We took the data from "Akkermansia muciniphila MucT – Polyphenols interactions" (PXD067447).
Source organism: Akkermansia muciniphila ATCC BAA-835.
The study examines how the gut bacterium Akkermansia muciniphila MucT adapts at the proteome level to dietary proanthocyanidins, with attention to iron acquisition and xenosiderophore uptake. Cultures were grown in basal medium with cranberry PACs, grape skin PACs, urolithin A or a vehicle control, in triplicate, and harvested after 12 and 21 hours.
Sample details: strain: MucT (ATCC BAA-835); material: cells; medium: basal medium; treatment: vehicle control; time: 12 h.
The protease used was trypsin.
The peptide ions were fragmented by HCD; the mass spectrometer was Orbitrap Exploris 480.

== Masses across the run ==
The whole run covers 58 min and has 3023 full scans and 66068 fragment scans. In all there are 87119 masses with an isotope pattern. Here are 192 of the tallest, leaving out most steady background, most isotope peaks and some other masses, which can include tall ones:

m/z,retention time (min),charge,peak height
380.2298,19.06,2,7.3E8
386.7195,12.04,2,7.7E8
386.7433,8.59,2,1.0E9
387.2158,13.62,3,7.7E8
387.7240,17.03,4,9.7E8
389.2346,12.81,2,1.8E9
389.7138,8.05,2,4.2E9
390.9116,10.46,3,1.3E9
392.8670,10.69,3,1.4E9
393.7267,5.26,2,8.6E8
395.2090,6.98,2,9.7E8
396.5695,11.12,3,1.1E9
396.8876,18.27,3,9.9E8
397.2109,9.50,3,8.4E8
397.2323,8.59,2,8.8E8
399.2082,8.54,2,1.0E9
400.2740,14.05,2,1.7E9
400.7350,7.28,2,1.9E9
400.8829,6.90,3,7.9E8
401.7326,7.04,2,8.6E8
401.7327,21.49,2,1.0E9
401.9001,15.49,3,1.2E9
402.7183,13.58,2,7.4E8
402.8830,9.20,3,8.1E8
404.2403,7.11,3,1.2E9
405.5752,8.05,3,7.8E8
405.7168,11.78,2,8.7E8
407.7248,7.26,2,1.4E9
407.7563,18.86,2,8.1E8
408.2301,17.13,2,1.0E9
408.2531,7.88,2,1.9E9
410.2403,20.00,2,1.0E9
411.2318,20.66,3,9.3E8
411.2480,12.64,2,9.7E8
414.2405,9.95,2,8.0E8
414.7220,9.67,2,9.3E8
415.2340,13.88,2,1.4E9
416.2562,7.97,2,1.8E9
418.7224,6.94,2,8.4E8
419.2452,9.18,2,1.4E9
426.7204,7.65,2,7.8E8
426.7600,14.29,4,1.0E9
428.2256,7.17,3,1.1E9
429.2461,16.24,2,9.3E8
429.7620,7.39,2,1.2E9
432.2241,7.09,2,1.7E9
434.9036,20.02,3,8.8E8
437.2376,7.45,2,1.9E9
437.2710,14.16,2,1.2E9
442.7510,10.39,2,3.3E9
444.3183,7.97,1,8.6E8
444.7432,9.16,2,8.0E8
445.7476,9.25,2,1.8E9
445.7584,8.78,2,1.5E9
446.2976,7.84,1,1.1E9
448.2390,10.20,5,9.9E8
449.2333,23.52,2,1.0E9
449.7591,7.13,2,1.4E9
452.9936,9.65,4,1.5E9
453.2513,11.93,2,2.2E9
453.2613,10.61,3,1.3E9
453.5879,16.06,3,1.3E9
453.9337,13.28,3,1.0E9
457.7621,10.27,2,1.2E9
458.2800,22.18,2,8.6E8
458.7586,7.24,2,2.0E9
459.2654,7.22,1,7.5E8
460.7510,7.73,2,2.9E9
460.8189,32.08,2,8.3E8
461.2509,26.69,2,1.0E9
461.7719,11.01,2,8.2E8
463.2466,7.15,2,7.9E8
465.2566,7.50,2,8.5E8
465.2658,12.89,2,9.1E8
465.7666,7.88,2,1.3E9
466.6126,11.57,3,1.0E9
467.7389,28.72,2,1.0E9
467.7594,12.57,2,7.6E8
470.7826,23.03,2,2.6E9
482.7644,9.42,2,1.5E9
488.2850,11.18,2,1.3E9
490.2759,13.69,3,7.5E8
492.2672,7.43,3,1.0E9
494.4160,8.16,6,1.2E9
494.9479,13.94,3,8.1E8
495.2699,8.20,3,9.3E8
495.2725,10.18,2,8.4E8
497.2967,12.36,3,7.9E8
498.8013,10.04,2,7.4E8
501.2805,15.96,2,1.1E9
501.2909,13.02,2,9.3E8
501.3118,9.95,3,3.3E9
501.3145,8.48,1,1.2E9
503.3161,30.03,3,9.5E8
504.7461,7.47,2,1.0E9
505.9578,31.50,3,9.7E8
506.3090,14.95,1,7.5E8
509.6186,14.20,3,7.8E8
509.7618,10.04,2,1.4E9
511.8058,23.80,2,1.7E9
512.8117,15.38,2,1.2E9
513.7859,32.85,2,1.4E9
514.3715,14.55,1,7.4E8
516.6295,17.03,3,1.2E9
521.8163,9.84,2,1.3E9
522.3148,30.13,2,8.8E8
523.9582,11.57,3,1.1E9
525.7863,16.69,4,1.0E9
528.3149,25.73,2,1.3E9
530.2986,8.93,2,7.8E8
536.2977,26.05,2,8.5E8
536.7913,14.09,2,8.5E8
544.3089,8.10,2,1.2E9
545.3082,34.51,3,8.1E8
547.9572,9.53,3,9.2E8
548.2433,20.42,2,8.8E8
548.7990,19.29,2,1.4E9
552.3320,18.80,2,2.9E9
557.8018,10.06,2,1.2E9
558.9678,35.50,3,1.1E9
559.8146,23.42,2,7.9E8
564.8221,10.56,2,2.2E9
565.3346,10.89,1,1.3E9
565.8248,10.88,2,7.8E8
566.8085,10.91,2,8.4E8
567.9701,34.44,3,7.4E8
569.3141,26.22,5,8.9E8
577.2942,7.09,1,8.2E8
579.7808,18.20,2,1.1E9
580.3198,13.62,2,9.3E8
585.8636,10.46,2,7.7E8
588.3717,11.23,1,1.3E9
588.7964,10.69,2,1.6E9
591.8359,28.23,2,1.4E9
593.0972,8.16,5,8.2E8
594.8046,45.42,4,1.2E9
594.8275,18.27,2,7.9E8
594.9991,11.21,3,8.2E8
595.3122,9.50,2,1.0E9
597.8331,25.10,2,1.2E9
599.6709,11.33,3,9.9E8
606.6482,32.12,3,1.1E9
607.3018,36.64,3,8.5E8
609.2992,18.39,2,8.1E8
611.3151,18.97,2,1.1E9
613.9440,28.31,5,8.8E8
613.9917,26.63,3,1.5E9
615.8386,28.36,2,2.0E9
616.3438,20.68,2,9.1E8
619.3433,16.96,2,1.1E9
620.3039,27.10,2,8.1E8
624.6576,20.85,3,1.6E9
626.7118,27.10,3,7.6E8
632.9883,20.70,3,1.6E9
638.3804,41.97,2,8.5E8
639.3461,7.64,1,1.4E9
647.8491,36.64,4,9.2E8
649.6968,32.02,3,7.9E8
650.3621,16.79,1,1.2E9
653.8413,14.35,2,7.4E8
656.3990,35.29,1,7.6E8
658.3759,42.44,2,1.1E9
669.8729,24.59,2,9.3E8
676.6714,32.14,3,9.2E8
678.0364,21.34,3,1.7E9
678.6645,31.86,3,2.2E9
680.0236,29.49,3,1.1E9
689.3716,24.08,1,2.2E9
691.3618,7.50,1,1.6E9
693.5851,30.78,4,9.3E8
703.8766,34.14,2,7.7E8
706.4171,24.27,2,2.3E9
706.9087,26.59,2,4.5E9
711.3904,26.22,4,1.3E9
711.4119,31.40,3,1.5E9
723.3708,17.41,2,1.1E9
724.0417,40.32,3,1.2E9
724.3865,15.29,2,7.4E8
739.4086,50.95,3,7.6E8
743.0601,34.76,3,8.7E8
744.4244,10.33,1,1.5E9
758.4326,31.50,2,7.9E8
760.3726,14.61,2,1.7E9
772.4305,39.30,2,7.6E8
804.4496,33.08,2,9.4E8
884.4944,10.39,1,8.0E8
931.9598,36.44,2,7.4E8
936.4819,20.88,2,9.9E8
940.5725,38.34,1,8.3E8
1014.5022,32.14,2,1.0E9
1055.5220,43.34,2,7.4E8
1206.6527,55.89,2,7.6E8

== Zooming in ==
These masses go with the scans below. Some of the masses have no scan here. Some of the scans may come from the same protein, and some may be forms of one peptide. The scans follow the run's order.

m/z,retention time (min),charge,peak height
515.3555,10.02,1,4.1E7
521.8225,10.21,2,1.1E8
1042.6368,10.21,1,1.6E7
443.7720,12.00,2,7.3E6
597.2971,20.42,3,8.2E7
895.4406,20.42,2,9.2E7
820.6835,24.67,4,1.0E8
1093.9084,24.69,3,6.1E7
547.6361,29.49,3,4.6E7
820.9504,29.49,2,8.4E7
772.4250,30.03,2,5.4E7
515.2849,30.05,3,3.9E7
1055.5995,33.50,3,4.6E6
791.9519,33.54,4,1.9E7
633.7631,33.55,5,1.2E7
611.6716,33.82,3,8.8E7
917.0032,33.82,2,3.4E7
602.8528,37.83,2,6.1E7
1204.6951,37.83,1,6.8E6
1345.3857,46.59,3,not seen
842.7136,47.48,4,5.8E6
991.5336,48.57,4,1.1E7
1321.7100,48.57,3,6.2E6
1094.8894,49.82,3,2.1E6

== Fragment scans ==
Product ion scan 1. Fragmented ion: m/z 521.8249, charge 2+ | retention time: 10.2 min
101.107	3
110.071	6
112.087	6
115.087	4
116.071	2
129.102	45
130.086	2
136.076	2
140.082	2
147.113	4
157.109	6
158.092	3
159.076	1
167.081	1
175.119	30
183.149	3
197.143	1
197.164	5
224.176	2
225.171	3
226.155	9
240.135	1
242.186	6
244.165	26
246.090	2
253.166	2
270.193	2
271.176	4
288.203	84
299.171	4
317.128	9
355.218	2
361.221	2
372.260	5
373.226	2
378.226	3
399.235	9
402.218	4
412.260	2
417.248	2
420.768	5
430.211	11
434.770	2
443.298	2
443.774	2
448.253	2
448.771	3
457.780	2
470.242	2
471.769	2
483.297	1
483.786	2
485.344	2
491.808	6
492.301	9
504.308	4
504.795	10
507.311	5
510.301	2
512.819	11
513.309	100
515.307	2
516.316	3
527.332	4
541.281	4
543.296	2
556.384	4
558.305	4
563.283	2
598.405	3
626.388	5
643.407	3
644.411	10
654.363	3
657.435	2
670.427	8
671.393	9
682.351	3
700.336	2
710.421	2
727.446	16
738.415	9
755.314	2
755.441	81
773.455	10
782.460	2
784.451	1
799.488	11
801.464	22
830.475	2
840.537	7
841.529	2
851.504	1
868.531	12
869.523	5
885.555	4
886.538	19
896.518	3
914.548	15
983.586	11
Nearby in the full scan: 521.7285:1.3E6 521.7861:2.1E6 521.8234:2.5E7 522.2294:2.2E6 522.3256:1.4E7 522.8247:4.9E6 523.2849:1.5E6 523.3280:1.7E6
Possible identities:
  RLEKVEIR, probability 0.99
Protein: Uncharacterized protein (Amuc_0174, B2ULX4)
Fragment ions: immonium K 101.107; immonium R-NH3 112.087; y1-H2O 157.109; y1-NH3 158.092; y1 175.119; b2-NH3 253.166; b2 270.193; y2-NH3 271.176; y2 288.203; b6++ 378.226; b3 399.235; y3 417.248; b7++ 434.770; y7++ 443.774; b4-NH3 510.301; parent-H2O++ 512.819; parent-NH3++ 513.309; y4 516.316; b4 527.332; y5 644.411; a6 727.446; b6-NH3 738.415; b6 755.441; y6 773.455; a7 840.537; b7-NH3 851.504; b7 868.531; y7-NH3 869.523; y7 886.538

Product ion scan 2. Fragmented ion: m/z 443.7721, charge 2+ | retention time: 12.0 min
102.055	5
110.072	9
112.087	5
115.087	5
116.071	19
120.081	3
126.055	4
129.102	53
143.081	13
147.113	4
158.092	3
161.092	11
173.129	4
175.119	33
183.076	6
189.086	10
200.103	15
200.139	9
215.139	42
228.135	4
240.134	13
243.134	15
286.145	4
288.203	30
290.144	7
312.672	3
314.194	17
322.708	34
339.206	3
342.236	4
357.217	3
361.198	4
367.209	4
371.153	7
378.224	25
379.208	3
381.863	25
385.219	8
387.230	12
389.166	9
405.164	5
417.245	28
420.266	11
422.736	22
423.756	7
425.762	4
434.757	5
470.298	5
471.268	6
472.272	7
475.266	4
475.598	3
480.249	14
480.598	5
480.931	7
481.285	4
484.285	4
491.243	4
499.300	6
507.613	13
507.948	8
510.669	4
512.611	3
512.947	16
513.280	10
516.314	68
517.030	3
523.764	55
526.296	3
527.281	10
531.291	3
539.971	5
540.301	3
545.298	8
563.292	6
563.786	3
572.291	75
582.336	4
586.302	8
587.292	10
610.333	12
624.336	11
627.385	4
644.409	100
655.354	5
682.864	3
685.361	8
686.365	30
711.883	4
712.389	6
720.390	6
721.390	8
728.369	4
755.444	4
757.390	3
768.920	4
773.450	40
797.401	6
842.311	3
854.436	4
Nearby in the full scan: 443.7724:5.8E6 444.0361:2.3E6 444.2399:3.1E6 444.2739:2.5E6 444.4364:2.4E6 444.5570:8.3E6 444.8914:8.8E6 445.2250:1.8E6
Relative to scan 1, the neutral mass is about 156.11 Da lighter. The peaks in common include that scan's y1, y2, y3, y4, y5 and y6. Moved by the same mass: that scan's b3 to 243.134 (b2 here).
Possible identities:
  LEKVEIR, probability 0.99
Protein: Uncharacterized protein (Amuc_0174, B2ULX4)
Fragment ions: immonium E 102.055; immonium R-NH3 112.087; y1-NH3 158.092; y1 175.119; a2 215.139; b2 243.134; y2 288.203; y5-NH3++ 314.194; y5++ 322.708; y6-H2O++ 378.224; y6++ 387.230; y3 417.245; b4 470.298; y4 516.314; y5-NH3 627.385; y5 644.409; y6-H2O 755.444; y6 773.450
Further peaks fit a co-eluting peptide: ERVPQPPPGPEK/3 at m/z 444.24, with y1 147.113; b3 385.219; y5 527.281; b5 610.333; y6 624.336; y7 721.390

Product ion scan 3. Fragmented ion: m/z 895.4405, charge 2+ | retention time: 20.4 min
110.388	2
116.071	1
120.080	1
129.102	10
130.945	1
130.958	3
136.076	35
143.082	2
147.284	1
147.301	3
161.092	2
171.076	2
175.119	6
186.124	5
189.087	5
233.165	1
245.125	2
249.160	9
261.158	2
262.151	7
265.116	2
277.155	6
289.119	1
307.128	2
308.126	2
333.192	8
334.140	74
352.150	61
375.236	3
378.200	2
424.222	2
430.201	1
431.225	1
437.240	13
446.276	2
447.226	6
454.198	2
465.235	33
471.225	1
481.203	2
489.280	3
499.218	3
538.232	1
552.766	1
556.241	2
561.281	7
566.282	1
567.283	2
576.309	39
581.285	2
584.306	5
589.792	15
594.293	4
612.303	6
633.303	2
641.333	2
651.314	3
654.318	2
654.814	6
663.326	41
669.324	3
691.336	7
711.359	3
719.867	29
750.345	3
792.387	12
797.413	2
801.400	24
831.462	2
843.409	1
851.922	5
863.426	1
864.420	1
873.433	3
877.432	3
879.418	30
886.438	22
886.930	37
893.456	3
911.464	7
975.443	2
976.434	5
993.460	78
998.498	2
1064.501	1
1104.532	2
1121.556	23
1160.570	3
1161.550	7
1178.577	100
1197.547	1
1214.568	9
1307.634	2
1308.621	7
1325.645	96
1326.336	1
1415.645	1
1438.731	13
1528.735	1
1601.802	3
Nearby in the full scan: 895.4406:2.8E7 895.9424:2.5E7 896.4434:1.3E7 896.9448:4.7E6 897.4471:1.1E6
Possible identities:
  STYIFGKNSTDSNISR, probability 0.99
Protein: Uncharacterized protein (Amuc_0174, B2ULX4)
Fragment ions: immonium F 120.080; immonium Y 136.076; a2 161.092; b2-H2O 171.076; y1 175.119; int. GK 186.124; b2 189.087; int. IF-CO 233.165; y2-NH3 245.125; int. YI-CO 249.160; int. IF 261.158; y2 262.151; int. TY 265.116; int. YI 277.155; int. FGK 333.192; b3-H2O 334.140; b3 352.150; y3 375.236; int. TYI 378.200; int. YIF 424.222; int. KNST 431.225; a4 437.240; int. IFGK 446.276; b4-H2O 447.226; b4 465.235; y4 489.280; y10-NH3++ 552.766; y10++ 561.281; y5 576.309; a5 584.306; y11++ 589.792; b5-H2O 594.293; b5 612.303; a6 641.333; y12-H2O++ 654.318; y12-NH3++ 654.814; y12++ 663.326; b6 669.324; y6 691.336; y13-NH3++ 711.359; y13++ 719.867; y7 792.387; b7 797.413; y14++ 801.400; y15-NH3++ 843.409; y15++ 851.922; y8 879.418; parent-H2O++ 886.438; parent-NH3++ 886.930; b8-H2O 893.456; b8 911.464; y9-H2O 975.443; y9-NH3 976.434; y9 993.460; b9 998.498; y10-NH3 1104.532; y10 1121.556; y11-H2O 1160.570; y11-NH3 1161.550; y11 1178.577; b11-NH3 1197.547; b11 1214.568; y12-H2O 1307.634; y12-NH3 1308.621; y12 1325.645; b13 1415.645; y13 1438.731; b14 1528.735; y14 1601.802

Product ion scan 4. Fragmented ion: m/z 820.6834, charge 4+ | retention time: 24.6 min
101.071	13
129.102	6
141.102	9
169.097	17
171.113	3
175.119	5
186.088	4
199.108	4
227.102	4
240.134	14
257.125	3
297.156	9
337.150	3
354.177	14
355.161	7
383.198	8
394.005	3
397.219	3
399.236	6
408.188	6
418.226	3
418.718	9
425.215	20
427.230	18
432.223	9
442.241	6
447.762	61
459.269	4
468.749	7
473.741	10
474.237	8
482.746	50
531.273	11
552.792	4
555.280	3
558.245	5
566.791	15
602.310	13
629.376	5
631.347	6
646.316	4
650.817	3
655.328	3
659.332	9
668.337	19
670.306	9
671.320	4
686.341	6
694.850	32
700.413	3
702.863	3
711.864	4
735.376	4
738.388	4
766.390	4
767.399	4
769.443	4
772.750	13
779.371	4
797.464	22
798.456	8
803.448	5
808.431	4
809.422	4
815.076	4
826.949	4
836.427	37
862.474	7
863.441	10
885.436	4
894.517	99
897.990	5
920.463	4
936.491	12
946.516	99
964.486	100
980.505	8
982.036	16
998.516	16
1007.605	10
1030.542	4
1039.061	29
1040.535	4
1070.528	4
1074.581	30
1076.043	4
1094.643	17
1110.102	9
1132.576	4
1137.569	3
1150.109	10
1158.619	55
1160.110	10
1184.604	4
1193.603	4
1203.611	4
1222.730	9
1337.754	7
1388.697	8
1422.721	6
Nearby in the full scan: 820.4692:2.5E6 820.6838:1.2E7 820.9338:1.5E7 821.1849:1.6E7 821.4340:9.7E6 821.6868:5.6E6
Possible identities:
  TPSRPEPAQPAANAPAADTVDKSLPPAAVNGIR, probability 0.99
Protein: Uncharacterized protein (Amuc_0174, B2ULX4)
Fragment ions: immonium Q 101.071; int. PA-CO 141.102; int. PA 169.097; a2 171.113; y1 175.119; int. AN 186.088; b2 199.108; int. PE 227.102; int. PAA 240.134; int. AAN 257.125; int. PAQ 297.156; int. PAAN 354.177; int. PAAD 355.161; b7++ 383.198; y8++ 399.236; b8++ 418.718; b4-NH3 425.215; b4 442.241; y9++ 447.762; y4 459.269; b9-H2O++ 473.741; b9-NH3++ 474.237; b9++ 482.746; b10++ 531.273; int. PAADTV 555.280; b11++ 566.791; b12++ 602.310; y6 629.376; y19+++ 631.347; b13-NH3++ 650.817; b13++ 659.332; b6 668.337; b14-NH3++ 686.341; b14++ 694.850; y7 700.413; y15++ 769.443; y24+++ 772.750; y8 797.464; a8 808.431; y16++ 826.949; b8 836.427; y17++ 862.474; y9 894.517; y18++ 897.990; a9 936.491; y19++ 946.516; b9 964.486; y20++ 982.036; y10 1007.605; y21-NH3++ 1030.542; y21++ 1039.061; y22++ 1074.581; y11 1094.643; y23++ 1110.102; b11 1132.576; y24-NH3++ 1150.109; y24++ 1158.619; b24-H2O++ 1184.604; b24++ 1193.603; b12 1203.611; y12 1222.730; y13 1337.754; b14 1388.697

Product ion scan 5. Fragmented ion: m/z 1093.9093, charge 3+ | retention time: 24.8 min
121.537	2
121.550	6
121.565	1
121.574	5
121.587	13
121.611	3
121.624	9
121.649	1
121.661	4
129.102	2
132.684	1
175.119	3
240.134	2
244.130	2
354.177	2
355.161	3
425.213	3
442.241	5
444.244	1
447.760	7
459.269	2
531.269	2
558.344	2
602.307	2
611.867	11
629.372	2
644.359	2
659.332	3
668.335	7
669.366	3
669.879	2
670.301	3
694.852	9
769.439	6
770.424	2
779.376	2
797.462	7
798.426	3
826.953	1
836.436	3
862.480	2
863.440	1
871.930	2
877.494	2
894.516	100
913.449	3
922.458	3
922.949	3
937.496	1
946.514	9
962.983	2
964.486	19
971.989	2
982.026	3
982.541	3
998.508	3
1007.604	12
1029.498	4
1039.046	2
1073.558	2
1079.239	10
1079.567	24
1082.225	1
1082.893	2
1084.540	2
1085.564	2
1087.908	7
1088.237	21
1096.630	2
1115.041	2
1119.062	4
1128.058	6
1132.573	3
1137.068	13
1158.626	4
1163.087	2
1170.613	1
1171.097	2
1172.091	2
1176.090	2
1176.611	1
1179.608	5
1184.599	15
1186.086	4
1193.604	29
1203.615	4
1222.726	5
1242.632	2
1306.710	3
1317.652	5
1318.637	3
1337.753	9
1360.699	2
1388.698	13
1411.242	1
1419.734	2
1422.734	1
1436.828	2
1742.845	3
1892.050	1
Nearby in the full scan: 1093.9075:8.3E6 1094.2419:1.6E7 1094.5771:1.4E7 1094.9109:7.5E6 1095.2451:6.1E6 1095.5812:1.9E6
Same neutral mass as scan 4, at another charge and at about the same time. Shared peaks include that scan's y13, y15++, y16++, y17++, y19++, y20++, y21++ and y24++.
Possible identities:
  TPSRPEPAQPAANAPAADTVDKSLPPAAVNGIR, probability 0.99
Protein: Uncharacterized protein (Amuc_0174, B2ULX4)
Fragment ions: y1 175.119; int. PAA 240.134; int. DK 244.130; int. PAAN 354.177; int. PAAD 355.161; b4-NH3 425.213; b4 442.241; int. TVDK 444.244; y9++ 447.760; y4 459.269; b10++ 531.269; y5 558.344; b12++ 602.307; y12++ 611.867; y6 629.372; b13++ 659.332; b6 668.335; b14++ 694.852; y15++ 769.439; y8 797.462; y16++ 826.953; b8 836.436; y17++ 862.480; b18++ 871.930; y9-NH3 877.494; y9 894.516; b19-H2O++ 913.449; b19++ 922.458; y19-H2O++ 937.496; y19++ 946.514; b20-H2O++ 962.983; b9 964.486; b20++ 971.989; y20++ 982.026; y10 1007.604; b21++ 1029.498; y21++ 1039.046; b22-H2O++ 1084.540; parent-H2O+++ 1087.908; parent-NH3+++ 1088.237; b23-H2O++ 1128.058; b11 1132.573; b23++ 1137.068; y24++ 1158.626; b24-H2O++ 1184.599; b24++ 1193.604; b12 1203.615; y12 1222.726; y27++ 1306.710; b13 1317.652; y13 1337.753; a14 1360.699; b14 1388.698; b29++ 1411.242; y29++ 1419.734; y14 1436.828; b18 1742.845; y19 1892.050

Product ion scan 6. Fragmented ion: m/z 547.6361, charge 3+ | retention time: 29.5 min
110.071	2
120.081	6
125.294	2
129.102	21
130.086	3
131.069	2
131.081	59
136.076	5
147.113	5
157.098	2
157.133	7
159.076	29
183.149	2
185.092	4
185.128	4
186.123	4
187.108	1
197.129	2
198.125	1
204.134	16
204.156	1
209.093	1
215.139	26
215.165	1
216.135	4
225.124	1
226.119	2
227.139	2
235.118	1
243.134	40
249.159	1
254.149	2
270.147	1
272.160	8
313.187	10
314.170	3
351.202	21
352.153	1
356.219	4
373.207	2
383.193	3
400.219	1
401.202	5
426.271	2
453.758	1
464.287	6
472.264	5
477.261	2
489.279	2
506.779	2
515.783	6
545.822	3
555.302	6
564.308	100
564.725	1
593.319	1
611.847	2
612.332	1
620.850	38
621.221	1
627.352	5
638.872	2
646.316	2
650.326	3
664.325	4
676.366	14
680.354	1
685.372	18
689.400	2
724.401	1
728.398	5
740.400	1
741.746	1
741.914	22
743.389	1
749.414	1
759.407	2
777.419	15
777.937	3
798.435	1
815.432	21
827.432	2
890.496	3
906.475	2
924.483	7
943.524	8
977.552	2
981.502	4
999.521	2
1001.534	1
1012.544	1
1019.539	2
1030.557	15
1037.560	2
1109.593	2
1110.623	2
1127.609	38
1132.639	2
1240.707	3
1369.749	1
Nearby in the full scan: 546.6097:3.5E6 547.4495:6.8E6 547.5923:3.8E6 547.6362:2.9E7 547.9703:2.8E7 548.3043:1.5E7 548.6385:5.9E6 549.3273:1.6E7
Possible identities:
  SAIELPSKSTYIFGK, probability 0.99
Protein: Uncharacterized protein (Amuc_0174, B2ULX4)
Fragment ions: immonium F 120.081; y1-H2O 129.102; y1-NH3 130.086; a2 131.081; immonium Y 136.076; y1 147.113; int. PS-CO 157.098; int. AI-CO 157.133; b2 159.076; int. PS 185.092; int. AI 185.128; y2-H2O 186.123; y2-NH3 187.108; int. SK-H2O 198.125; y2 204.134; int. IE-CO 215.139; int. SK 216.135; int. IE-H2O 225.124; int. IE 243.134; b3-H2O 254.149; b3 272.160; int. PSK 313.187; int. AIE 314.170; y3 351.202; int. STY 352.153; int. IEL 356.219; a4 373.207; b4-H2O 383.193; int. PSKS 400.219; b4 401.202; int. LPSK 426.271; y4 464.287; y8++ 472.264; y9-H2O++ 506.779; y9++ 515.783; y10-H2O++ 555.302; y10++ 564.308; y11-H2O++ 611.847; y11-NH3++ 612.332; y11++ 620.850; y5 627.352; y12-H2O++ 676.366; y12++ 685.372; y6 728.398; y13++ 741.914; y7 815.432; y8 943.524; y9-H2O 1012.544; y9 1030.557; y10-H2O 1109.593; y10 1127.609

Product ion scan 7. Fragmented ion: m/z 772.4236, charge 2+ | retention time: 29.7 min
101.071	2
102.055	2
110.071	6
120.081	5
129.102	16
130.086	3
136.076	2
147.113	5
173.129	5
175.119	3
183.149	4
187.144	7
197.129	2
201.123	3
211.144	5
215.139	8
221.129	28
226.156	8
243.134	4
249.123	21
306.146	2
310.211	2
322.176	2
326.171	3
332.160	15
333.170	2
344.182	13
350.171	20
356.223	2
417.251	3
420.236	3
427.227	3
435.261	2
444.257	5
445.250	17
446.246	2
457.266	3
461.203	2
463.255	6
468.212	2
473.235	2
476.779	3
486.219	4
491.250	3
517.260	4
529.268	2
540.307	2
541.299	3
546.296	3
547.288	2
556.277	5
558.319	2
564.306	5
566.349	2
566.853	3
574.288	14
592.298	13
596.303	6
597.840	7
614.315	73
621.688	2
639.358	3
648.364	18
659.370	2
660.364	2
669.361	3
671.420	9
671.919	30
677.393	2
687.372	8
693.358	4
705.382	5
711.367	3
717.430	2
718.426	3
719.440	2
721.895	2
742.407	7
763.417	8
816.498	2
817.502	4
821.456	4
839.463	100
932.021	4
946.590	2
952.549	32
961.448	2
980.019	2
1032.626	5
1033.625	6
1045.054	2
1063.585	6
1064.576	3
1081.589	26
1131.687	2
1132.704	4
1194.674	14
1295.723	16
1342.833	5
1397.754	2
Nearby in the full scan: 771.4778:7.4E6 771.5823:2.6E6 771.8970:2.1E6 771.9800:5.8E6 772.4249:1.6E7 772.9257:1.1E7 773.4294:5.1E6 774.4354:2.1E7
Possible identities:
  TFTLELPKPPSGEK, probability 0.99
Protein: Uncharacterized protein (Amuc_0174, B2ULX4)
Fragment ions: immonium E 102.055; immonium F 120.081; y1-H2O 129.102; y1-NH3 130.086; y1 147.113; int. LP-CO 183.149; int. TL-CO 187.144; int. TL-H2O 197.129; int. LP 211.144; int. TL 215.139; a2 221.129; int. PK 226.156; int. LE 243.134; b2 249.123; a3 322.176; int. TLE-H2O 326.171; b3-H2O 332.160; int. TLE 344.182; b3 350.171; y8++ 420.236; a4 435.261; b4-H2O 445.250; int. TLEL 457.266; b4 463.255; int. PPSGE 468.212; y9++ 476.779; int. FTLE 491.250; y5 517.260; y10++ 541.299; a5 564.306; b5-H2O 574.288; b5 592.298; y6-H2O 596.303; y11++ 597.840; y6 614.315; y12-H2O++ 639.358; y12++ 648.364; b6-H2O 687.372; b6 705.382; y13++ 721.895; y7 742.407; parent-H2O++ 763.417; y8-H2O 821.456; y8 839.463; y9 952.549; y10-H2O 1063.585; y10 1081.589; y11 1194.674; y12 1295.723

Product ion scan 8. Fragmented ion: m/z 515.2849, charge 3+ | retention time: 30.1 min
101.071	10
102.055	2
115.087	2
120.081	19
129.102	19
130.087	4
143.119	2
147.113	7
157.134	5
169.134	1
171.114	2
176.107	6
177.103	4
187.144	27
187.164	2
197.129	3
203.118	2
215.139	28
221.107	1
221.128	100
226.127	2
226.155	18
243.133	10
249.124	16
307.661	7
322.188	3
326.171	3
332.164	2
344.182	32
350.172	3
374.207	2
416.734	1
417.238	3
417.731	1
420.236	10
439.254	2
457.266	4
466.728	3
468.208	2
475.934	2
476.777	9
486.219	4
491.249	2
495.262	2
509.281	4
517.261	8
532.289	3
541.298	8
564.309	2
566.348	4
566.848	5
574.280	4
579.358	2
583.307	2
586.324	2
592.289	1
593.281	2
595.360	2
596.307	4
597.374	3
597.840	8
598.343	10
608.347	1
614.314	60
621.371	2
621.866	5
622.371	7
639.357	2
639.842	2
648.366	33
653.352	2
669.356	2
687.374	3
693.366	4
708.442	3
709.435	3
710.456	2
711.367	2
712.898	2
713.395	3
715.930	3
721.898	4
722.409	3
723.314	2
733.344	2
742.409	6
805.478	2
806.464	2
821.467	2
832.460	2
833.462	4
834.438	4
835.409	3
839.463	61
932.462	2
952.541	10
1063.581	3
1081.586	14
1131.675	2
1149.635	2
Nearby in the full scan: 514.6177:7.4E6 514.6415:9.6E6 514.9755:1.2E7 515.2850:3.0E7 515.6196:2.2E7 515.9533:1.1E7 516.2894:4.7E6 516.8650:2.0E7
The same neutral mass as scan 7, at another charge and at about the same time. Shared peaks include scan 7's y8++, y9, y9++, y10, y10++, y11++, y12++ and y13++.
Possible identities:
  TFTLELPKPPSGEK, probability 0.99
Protein: Uncharacterized protein (Amuc_0174, B2ULX4)
Fragment ions: immonium E 102.055; immonium F 120.081; y1-H2O 129.102; y1-NH3 130.087; y1 147.113; int. TL-CO 187.144; int. TL-H2O 197.129; int. TL 215.139; a2 221.128; int. PK 226.155; int. LE 243.133; b2 249.124; y6++ 307.661; int. TLE-H2O 326.171; b3-H2O 332.164; int. TLE 344.182; b3 350.172; y8++ 420.236; int. TLEL 457.266; int. PPSGE 468.208; y9++ 476.777; int. FTLE 491.249; parent-H2O+++ 509.281; y5 517.261; y10-H2O++ 532.289; y10++ 541.298; y6-H2O 596.307; y11++ 597.840; y11++ isotope 598.343; y6 614.314; y12-H2O++ 639.357; y12++ 648.366; b6-H2O 687.374; y13-H2O++ 712.898; y13-H2O++ isotope 713.395; y13++ 721.898; y7 742.409; y8 839.463; y9 952.541; y10-H2O 1063.581; y10 1081.586

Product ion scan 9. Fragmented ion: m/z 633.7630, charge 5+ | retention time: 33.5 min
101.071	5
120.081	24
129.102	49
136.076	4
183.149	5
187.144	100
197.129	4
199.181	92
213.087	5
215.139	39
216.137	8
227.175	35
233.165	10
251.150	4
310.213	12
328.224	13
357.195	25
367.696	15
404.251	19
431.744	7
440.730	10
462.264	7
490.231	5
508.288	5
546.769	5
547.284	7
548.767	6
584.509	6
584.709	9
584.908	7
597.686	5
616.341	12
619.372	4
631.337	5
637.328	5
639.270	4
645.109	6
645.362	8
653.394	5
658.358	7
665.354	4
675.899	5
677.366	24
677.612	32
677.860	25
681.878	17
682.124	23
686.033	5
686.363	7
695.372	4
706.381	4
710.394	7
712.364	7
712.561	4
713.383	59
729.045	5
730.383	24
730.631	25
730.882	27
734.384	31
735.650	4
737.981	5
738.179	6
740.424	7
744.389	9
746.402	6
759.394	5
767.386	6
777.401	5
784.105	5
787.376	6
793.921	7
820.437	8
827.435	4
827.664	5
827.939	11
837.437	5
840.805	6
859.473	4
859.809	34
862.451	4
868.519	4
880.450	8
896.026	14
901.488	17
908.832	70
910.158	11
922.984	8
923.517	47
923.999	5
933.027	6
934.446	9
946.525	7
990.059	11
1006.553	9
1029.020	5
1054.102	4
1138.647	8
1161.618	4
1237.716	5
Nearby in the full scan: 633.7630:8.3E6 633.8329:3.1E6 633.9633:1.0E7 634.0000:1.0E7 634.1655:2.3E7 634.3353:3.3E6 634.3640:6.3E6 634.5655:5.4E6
Possible identities:
  IITLFGGLDQKGMPTNKLVSKPLPPDLGSK, probability 0.99
Protein: Uncharacterized protein (Amuc_0174, B2ULX4)
Fragment ions: immonium Q 101.071; immonium F 120.081; y1-H2O 129.102; a2 199.181; y2-H2O 216.137; b2 227.175; b3-H2O 310.213; b3 328.224; y7++ 357.195; y4 404.251; y9++ 462.264; y17+++ 597.686; y13++ 675.899; y7-H2O 695.372; y7 713.383; y22+++ 784.105; y24+++ 840.805; y25+++ 859.809; y17++ 896.026; y26+++ 908.832; y9 923.517; y27+++ 946.525; y19++ 990.059; y20++ 1054.102; y11 1138.647; y12 1237.716

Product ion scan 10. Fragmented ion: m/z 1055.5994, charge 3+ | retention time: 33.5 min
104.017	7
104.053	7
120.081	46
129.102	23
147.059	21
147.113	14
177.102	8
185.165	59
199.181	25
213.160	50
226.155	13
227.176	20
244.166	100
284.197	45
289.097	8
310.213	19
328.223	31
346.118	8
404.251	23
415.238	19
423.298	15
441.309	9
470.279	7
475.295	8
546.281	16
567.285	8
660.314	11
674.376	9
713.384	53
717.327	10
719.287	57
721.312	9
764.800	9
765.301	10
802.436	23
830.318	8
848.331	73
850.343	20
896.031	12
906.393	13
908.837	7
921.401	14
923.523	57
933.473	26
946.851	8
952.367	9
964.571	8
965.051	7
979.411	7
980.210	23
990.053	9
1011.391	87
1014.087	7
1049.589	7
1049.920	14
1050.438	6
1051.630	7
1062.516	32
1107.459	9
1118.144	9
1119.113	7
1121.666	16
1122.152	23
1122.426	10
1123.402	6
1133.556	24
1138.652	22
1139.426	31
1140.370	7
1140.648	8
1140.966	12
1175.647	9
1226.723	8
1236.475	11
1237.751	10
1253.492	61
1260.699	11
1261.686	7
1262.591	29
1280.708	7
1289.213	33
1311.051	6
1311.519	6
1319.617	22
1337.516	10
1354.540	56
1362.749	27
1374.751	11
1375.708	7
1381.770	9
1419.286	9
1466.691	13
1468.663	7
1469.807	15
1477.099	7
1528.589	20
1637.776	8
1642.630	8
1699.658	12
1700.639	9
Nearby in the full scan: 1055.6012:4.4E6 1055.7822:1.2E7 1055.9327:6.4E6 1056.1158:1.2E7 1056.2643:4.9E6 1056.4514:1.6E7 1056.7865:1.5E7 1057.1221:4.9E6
Same neutral mass as scan 9, at another charge and at about the same time. Recurring here: that scan's b2, b3, y4, y7, y9, y11, y17++ and y19++.
Possible identities:
  IITLFGGLDQKGMPTNKLVSKPLPPDLGSK, probability 0.99
Protein: Uncharacterized protein (Amuc_0174, B2ULX4)
Fragment ions: immonium M 104.053; immonium F 120.081; y1-H2O 129.102; y1 147.113; a2 199.181; b2 227.176; b3-H2O 310.213; b3 328.223; y4 404.251; b4-H2O 423.298; b4 441.309; int. ITLF 475.295; y7 713.384; y17++ 896.031; y9 923.523; y28+++ 980.210; y19++ 990.053; parent-H2O+++ 1049.589; parent-NH3+++ 1049.920; y10 1051.630; y21++ 1118.144; y11 1138.652; y22++ 1175.647; y24++ 1260.699; y25-NH3++ 1280.708; y25++ 1289.213; y26++ 1362.749; b13 1374.751; y27++ 1419.286; y28++ 1469.807

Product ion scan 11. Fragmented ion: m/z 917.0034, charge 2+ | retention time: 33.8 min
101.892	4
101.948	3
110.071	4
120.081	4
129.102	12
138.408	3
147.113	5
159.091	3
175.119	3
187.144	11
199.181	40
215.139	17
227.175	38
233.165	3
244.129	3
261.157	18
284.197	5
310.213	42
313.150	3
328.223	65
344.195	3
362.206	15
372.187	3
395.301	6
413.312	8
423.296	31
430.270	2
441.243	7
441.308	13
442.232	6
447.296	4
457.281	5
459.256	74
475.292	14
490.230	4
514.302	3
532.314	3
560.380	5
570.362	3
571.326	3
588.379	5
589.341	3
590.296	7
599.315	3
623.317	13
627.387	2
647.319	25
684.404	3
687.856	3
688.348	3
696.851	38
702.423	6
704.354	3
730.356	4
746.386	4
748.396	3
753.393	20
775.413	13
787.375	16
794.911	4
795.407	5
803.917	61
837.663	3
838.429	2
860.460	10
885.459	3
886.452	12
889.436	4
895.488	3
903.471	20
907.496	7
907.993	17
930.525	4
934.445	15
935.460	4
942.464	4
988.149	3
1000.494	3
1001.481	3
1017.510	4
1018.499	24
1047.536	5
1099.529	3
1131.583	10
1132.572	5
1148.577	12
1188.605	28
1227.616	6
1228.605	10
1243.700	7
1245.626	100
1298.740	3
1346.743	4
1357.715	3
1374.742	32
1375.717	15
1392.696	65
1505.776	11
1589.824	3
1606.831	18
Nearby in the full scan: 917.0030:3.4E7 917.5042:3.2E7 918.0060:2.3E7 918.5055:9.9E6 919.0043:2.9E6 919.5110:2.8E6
Against scan 10, the neutral mass is about 1331.78 Da lighter. Shared peaks include that scan's b2, b3, b4, b13 and y1. Shifted by that mass, divided by the ion's charge: scan 10's y25++ to 623.317 (y12++ here), y26++ to 696.851 (y13++ here), y27++ to 753.393 (y14++ here), y28++ to 803.917 (y15++ here).
Possible identities:
  IITLFGGLDQKGMPTNK, probability 0.99
Protein: Uncharacterized protein (Amuc_0174, B2ULX4)
Fragment ions: immonium F 120.081; y1-H2O 129.102; y1 147.113; int. IT-CO 187.144; a2 199.181; int. IT 215.139; b2 227.175; y2-NH3 244.129; y2 261.157; b3-H2O 310.213; int. PTN 313.150; b3 328.223; y3-H2O 344.195; y3 362.206; int. DQK 372.187; a4 413.312; b4-H2O 423.296; y4-H2O 441.243; b4 441.308; y4-NH3 442.232; y4 459.256; int. ITLF 475.292; a5 560.380; b5-H2O 570.362; b5 588.379; y5 590.296; y12++ 623.317; b6-H2O 627.387; y6 647.319; b7-H2O 684.404; y13++ 696.851; b7 702.423; y14++ 753.393; y7 775.413; y15-H2O++ 794.911; y15-NH3++ 795.407; y15++ 803.917; y16++ 860.460; y8-H2O 885.459; y8-NH3 886.452; y8 903.471; parent-H2O++ 907.993; b9 930.525; y9-H2O 1000.494; y9-NH3 1001.481; y9 1018.499; y10 1131.583; y11 1188.605; y12-H2O 1227.616; y12-NH3 1228.605; b12 1243.700; y12 1245.626; a13 1346.743; b13-NH3 1357.715; b13 1374.742; y13 1392.696; y14 1505.776; y15 1606.831

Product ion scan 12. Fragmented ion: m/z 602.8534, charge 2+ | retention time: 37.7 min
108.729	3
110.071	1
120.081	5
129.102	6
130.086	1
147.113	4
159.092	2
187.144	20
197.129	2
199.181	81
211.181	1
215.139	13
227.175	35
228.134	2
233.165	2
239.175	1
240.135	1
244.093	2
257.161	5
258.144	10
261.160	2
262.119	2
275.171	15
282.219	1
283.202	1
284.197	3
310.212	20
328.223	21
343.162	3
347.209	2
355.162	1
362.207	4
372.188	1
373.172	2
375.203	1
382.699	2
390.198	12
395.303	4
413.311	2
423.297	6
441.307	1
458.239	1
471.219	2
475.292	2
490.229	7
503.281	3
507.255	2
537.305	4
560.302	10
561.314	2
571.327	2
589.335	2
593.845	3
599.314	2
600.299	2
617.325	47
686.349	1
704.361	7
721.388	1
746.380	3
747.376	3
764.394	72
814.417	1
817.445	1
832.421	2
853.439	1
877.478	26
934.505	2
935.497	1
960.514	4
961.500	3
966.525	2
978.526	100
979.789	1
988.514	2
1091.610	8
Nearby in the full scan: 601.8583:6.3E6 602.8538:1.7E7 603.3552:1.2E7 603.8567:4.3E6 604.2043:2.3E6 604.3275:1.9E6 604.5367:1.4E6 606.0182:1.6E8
Compared with scan 11, the neutral mass is about 628.30 Da lighter. Shared peaks include that scan's b2, b3, b4 and y1. Moved by the same mass: that scan's y8 to 275.171 (y2 here), y9 to 390.198 (y3 here), y10 to 503.281 (y4 here), y11 to 560.302 (y5 here), y12 to 617.325 (y6 here).
Possible identities:
  IITLFGGLDQK, probability 0.99
Protein: Uncharacterized protein (Amuc_0174, B2ULX4)
Fragment ions: immonium F 120.081; y1-H2O 129.102; y1-NH3 130.086; y1 147.113; int. IT-CO 187.144; int. IT-H2O 197.129; a2 199.181; int. IT 215.139; b2 227.175; int. GGL 228.134; int. LF-CO 233.165; int. DQ 244.093; y2-H2O 257.161; y2-NH3 258.144; int. LF 261.160; int. FGG 262.119; y2 275.171; b3-H2O 310.212; b3 328.223; int. GGLD 343.162; int. TLF 362.207; y3-H2O 372.188; y3-NH3 373.172; int. LFGG 375.203; y7++ 382.699; y3 390.198; a4 413.311; b4-H2O 423.297; b4 441.307; int. ITLF 475.292; y4 503.281; y10-H2O++ 537.305; y5 560.302; parent-H2O++ 593.845; y6-H2O 599.314; y6-NH3 600.299; y6 617.325; y7-H2O 746.380; y7 764.394; y8 877.478; y9-H2O 960.514; y9-NH3 961.500; y9 978.526; y10 1091.610

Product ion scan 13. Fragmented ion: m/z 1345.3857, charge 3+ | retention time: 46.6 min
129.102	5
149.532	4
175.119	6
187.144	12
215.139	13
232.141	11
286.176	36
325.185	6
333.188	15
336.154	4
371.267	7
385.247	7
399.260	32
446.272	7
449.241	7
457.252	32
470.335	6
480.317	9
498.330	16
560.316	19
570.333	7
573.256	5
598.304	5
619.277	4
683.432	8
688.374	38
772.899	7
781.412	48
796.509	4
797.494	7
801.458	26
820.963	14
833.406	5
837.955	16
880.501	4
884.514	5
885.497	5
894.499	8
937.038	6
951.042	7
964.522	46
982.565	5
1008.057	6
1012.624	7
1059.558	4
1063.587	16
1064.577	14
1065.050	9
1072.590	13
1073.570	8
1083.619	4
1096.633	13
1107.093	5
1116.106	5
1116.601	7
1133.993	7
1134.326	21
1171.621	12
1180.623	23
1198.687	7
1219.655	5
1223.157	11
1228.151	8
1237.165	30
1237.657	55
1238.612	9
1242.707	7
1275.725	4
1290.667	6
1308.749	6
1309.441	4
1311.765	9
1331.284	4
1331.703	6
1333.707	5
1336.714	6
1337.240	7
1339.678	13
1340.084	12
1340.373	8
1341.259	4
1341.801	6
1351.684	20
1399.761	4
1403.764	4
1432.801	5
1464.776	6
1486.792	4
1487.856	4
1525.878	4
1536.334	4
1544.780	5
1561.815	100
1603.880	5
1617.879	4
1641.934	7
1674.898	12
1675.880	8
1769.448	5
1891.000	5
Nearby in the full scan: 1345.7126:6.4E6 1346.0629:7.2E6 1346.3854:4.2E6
Possible identities:
  TLALVGKNSKGELTLDFINESELPLNC(pam)VYIQNLTGR, probability 0.75
Protein: Uncharacterized protein (Amuc_0174, B2ULX4), if the peptide is right
Fragment ions: y1 175.119; a2 187.144; b2 215.139; y2 232.141; b3 286.176; int. PLN 325.185; y3 333.188; a4 371.267; b4 399.260; y4 446.272; a5 470.335; b5-H2O 480.317; b5 498.330; y5 560.316; int. PLNC(pam)V 598.304; y6 688.374; y13-NH3++ 772.899; y13++ 781.412; b8 797.494; y7 801.458; b16++ 820.963; y14++ 837.955; b9 884.514; b17-H2O++ 885.497; b17++ 894.499; b18++ 951.042; y8 964.522; b19++ 1008.057; b10 1012.624; y9 1063.587; b20++ 1072.590; b21-H2O++ 1107.093; b21++ 1116.106; b21++ isotope 1116.601; b22-H2O++ 1171.621; b22++ 1180.623; b12 1198.687; b23-H2O++ 1228.151; b23++ 1237.165; b23++ isotope 1237.657; b13 1311.765; b25-NH3++ 1333.707; y11 1351.684; y12 1464.776; y13-NH3 1544.780; y13 1561.815; y14 1674.898

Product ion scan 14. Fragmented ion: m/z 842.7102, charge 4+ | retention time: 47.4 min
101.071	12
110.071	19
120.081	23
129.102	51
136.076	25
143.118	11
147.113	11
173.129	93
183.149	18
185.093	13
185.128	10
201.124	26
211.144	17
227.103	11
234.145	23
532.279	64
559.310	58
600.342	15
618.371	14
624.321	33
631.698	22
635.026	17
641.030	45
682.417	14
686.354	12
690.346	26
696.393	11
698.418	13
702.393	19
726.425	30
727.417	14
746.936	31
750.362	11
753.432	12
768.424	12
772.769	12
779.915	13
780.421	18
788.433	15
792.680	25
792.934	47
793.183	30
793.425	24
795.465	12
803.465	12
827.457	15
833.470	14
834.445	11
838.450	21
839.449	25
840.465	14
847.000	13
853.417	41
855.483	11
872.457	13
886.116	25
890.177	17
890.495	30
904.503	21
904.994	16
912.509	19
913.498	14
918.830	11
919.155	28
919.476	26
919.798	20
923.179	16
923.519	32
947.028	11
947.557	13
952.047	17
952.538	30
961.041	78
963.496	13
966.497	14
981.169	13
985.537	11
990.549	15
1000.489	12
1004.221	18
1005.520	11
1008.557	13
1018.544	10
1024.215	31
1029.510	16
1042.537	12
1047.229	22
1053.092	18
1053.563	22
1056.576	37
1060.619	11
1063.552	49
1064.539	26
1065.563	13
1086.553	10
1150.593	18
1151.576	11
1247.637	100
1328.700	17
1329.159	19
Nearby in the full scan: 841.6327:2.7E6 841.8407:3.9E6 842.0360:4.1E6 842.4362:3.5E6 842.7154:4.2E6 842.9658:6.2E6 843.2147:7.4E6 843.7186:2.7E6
Possible identities:
  SLPPAAVNGIRFVLKEPMSLPSPIYMPIDSK, probability 0.90
Protein: Uncharacterized protein (Amuc_0174, B2ULX4)
Fragment ions: immonium F 120.081; y1-H2O 129.102; immonium Y 136.076; y1 147.113; a2 173.129; int. LP-CO 183.149; int. PS 185.093; b2 201.124; int. LP 211.144; int. EP 227.103; y2 234.145; y9++ 532.279; y5 559.310; y11++ 624.321; b18+++ 641.030; y6 690.346; y29++++ 792.680; y29++++ isotope 792.934; y29++++ 2nd isotope 793.183; parent-NH3++++ 838.450; b16++ 847.000; y7 853.417; b18-NH3++ 952.538; b18++ 961.041; y8 966.497; y28+++ 1024.215; y29+++ 1056.576; y9 1063.552; y10 1150.593; y11 1247.637

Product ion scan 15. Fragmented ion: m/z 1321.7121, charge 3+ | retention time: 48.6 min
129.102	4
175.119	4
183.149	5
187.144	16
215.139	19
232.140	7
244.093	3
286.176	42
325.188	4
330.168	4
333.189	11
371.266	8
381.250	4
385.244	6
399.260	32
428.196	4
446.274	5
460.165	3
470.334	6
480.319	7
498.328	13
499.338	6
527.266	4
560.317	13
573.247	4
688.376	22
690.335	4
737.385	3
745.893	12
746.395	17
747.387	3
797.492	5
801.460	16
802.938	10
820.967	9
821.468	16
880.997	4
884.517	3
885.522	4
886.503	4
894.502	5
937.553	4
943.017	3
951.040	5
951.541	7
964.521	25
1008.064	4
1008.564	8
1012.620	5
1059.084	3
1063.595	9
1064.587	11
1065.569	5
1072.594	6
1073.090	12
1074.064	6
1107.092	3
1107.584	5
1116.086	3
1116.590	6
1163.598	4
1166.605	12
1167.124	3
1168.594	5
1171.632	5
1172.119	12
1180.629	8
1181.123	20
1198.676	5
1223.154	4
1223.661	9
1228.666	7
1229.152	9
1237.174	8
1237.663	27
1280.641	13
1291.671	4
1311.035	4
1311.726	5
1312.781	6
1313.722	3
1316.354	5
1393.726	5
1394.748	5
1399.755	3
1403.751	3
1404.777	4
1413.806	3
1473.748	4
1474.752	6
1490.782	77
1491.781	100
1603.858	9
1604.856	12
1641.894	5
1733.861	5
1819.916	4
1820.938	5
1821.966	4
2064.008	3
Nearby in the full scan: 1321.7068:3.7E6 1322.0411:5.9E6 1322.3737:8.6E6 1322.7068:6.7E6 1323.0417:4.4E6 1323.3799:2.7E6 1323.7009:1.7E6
Possible identities:
  TLALVGKNSKGELTLDFINESELPLNCVYIQNLTGR, probability 0.90
Protein: Uncharacterized protein (Amuc_0174, B2ULX4)
Fragment ions: y1 175.119; a2 187.144; b2 215.139; y2 232.140; int. NE 244.093; b3 286.176; int. PLN 325.188; int. TLD 330.168; y3 333.189; a4 371.266; b4-H2O 381.250; b4 399.260; int. PLNC 428.196; y4 446.274; int. NESE 460.165; a5 470.334; b5-H2O 480.319; b5 498.328; int. PLNCV 527.266; y5 560.317; y6 688.376; y13-NH3++ 737.385; y13++ 745.893; y13++ isotope 746.395; b8 797.492; y7 801.460; b16++ 820.967; b16++ isotope 821.468; b9 884.517; b9 isotope 885.522; b17++ 894.502; b18++ 951.040; b18++ isotope 951.541; y8 964.521; b19++ 1008.064; b19++ isotope 1008.564; b10 1012.620; y9 1063.595; b20++ 1072.594; b20++ isotope 1073.090; b21-H2O++ 1107.092; b21-NH3++ 1107.584; b21++ 1116.086; b21++ isotope 1116.590; y10 1166.605; b22-H2O++ 1171.632; b22-NH3++ 1172.119; b22++ 1180.629; b22++ isotope 1181.123; b12 1198.676; b23-NH3++ 1228.666; b23++ 1237.174; y11 1280.641; y12 1393.726; y13-NH3 1473.748; y13-NH3 isotope 1474.752; y13 1490.782; b28-NH3++ 1491.781; y14 1603.858; y14 isotope 1604.856; y16 1819.916

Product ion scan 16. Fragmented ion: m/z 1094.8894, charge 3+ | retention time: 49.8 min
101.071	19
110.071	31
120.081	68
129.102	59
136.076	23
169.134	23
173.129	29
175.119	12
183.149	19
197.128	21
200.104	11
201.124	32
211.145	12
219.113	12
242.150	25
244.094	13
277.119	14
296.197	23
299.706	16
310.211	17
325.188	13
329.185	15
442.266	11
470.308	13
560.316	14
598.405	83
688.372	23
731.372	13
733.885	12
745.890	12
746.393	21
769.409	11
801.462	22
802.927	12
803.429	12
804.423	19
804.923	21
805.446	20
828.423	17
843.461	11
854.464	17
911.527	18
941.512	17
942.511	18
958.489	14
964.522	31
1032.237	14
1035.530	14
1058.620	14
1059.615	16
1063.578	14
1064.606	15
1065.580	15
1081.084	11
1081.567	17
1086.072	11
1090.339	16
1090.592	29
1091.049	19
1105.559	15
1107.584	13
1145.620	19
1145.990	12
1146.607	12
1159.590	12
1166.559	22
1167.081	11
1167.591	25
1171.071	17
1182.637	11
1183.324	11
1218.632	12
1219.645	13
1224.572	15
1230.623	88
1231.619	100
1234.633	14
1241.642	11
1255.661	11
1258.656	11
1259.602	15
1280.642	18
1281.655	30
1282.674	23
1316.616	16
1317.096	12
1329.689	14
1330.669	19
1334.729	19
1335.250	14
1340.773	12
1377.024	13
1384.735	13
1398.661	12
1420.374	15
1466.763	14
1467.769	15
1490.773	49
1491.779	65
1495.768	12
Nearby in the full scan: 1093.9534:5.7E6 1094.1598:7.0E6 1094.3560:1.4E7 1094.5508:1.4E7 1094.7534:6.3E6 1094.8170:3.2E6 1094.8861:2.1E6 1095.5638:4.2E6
Possible identities:
  NSKGELTLDFINESELPLNCVYIQNLTGR picked at isotope +2, probability 0.65
  NSKGELTLDFIN(deam)ESELPLNCVYIQNLTGR picked at isotope +1, probability 0.20
Protein: Uncharacterized protein (Amuc_0174, B2ULX4)
Fragment ions for the leading candidate: immonium Q 101.071; immonium F 120.081; immonium Y 136.076; y1 175.119; int. PLN 325.188; int. NLT 329.185; y5 560.316; y6 688.372; b13++ 731.372; y13++ 745.890; y13++ isotope 746.393; y7 801.462; b8 843.461; b9 958.489; y8 964.522; y9 1063.578; b10 1105.559; b11 1218.632; b11 isotope 1219.645; b22-H2O++ 1231.619; y11 1280.642; y11 isotope 1281.655; y13 1490.773; y13 isotope 1491.779

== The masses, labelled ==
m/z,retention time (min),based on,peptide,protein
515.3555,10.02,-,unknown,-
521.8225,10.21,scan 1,RLEKVEIR,Uncharacterized protein (B2ULX4)
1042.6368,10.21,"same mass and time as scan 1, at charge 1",RLEKVEIR,Uncharacterized protein (B2ULX4)
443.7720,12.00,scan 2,LEKVEIR,Uncharacterized protein (B2ULX4)
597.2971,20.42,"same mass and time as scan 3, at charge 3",STYIFGKNSTDSNISR,Uncharacterized protein (B2ULX4)
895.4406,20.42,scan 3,STYIFGKNSTDSNISR,Uncharacterized protein (B2ULX4)
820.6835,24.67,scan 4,TPSRPEPAQPAANAPAADTVDKSLPPAAVNGIR,Uncharacterized protein (B2ULX4)
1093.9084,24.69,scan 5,TPSRPEPAQPAANAPAADTVDKSLPPAAVNGIR,Uncharacterized protein (B2ULX4)
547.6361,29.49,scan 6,SAIELPSKSTYIFGK,Uncharacterized protein (B2ULX4)
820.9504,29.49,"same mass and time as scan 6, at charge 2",SAIELPSKSTYIFGK,Uncharacterized protein (B2ULX4)
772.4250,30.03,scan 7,TFTLELPKPPSGEK,Uncharacterized protein (B2ULX4)
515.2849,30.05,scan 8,TFTLELPKPPSGEK,Uncharacterized protein (B2ULX4)
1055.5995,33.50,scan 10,IITLFGGLDQKGMPTNKLVSKPLPPDLGSK,Uncharacterized protein (B2ULX4)
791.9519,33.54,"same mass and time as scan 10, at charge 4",IITLFGGLDQKGMPTNKLVSKPLPPDLGSK,Uncharacterized protein (B2ULX4)
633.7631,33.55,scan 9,IITLFGGLDQKGMPTNKLVSKPLPPDLGSK,Uncharacterized protein (B2ULX4)
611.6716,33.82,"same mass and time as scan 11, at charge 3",IITLFGGLDQKGMPTNK,Uncharacterized protein (B2ULX4)
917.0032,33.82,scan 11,IITLFGGLDQKGMPTNK,Uncharacterized protein (B2ULX4)
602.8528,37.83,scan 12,IITLFGGLDQK,Uncharacterized protein (B2ULX4)
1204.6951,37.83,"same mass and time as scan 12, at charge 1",IITLFGGLDQK,Uncharacterized protein (B2ULX4)
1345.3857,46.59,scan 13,TLALVGKNSKGELTLDFINESELPLNC(pam)VYIQNLTGR (uncertain),"Uncharacterized protein (B2ULX4), if the peptide is right"
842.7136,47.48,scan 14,SLPPAAVNGIRFVLKEPMSLPSPIYMPIDSK,Uncharacterized protein (B2ULX4)
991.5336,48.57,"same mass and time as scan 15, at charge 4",TLALVGKNSKGELTLDFINESELPLNCVYIQNLTGR,Uncharacterized protein (B2ULX4)
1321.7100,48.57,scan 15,TLALVGKNSKGELTLDFINESELPLNCVYIQNLTGR,Uncharacterized protein (B2ULX4)
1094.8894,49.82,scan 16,NSKGELTLDFINESELPLNCVYIQNLTGR picked at isotope +2 (uncertain),Uncharacterized protein (B2ULX4)

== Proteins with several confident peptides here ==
- Scans 1, 2, 3, 4, 5, 6, 7, 8, 9, 10, 11, 12, 14, 15 and 16: 12 peptides of Uncharacterized protein (Amuc_0174, B2ULX4). These scans cover residues 40-100 and 115-218 of its 285 residues. Scan 13 may belong here too.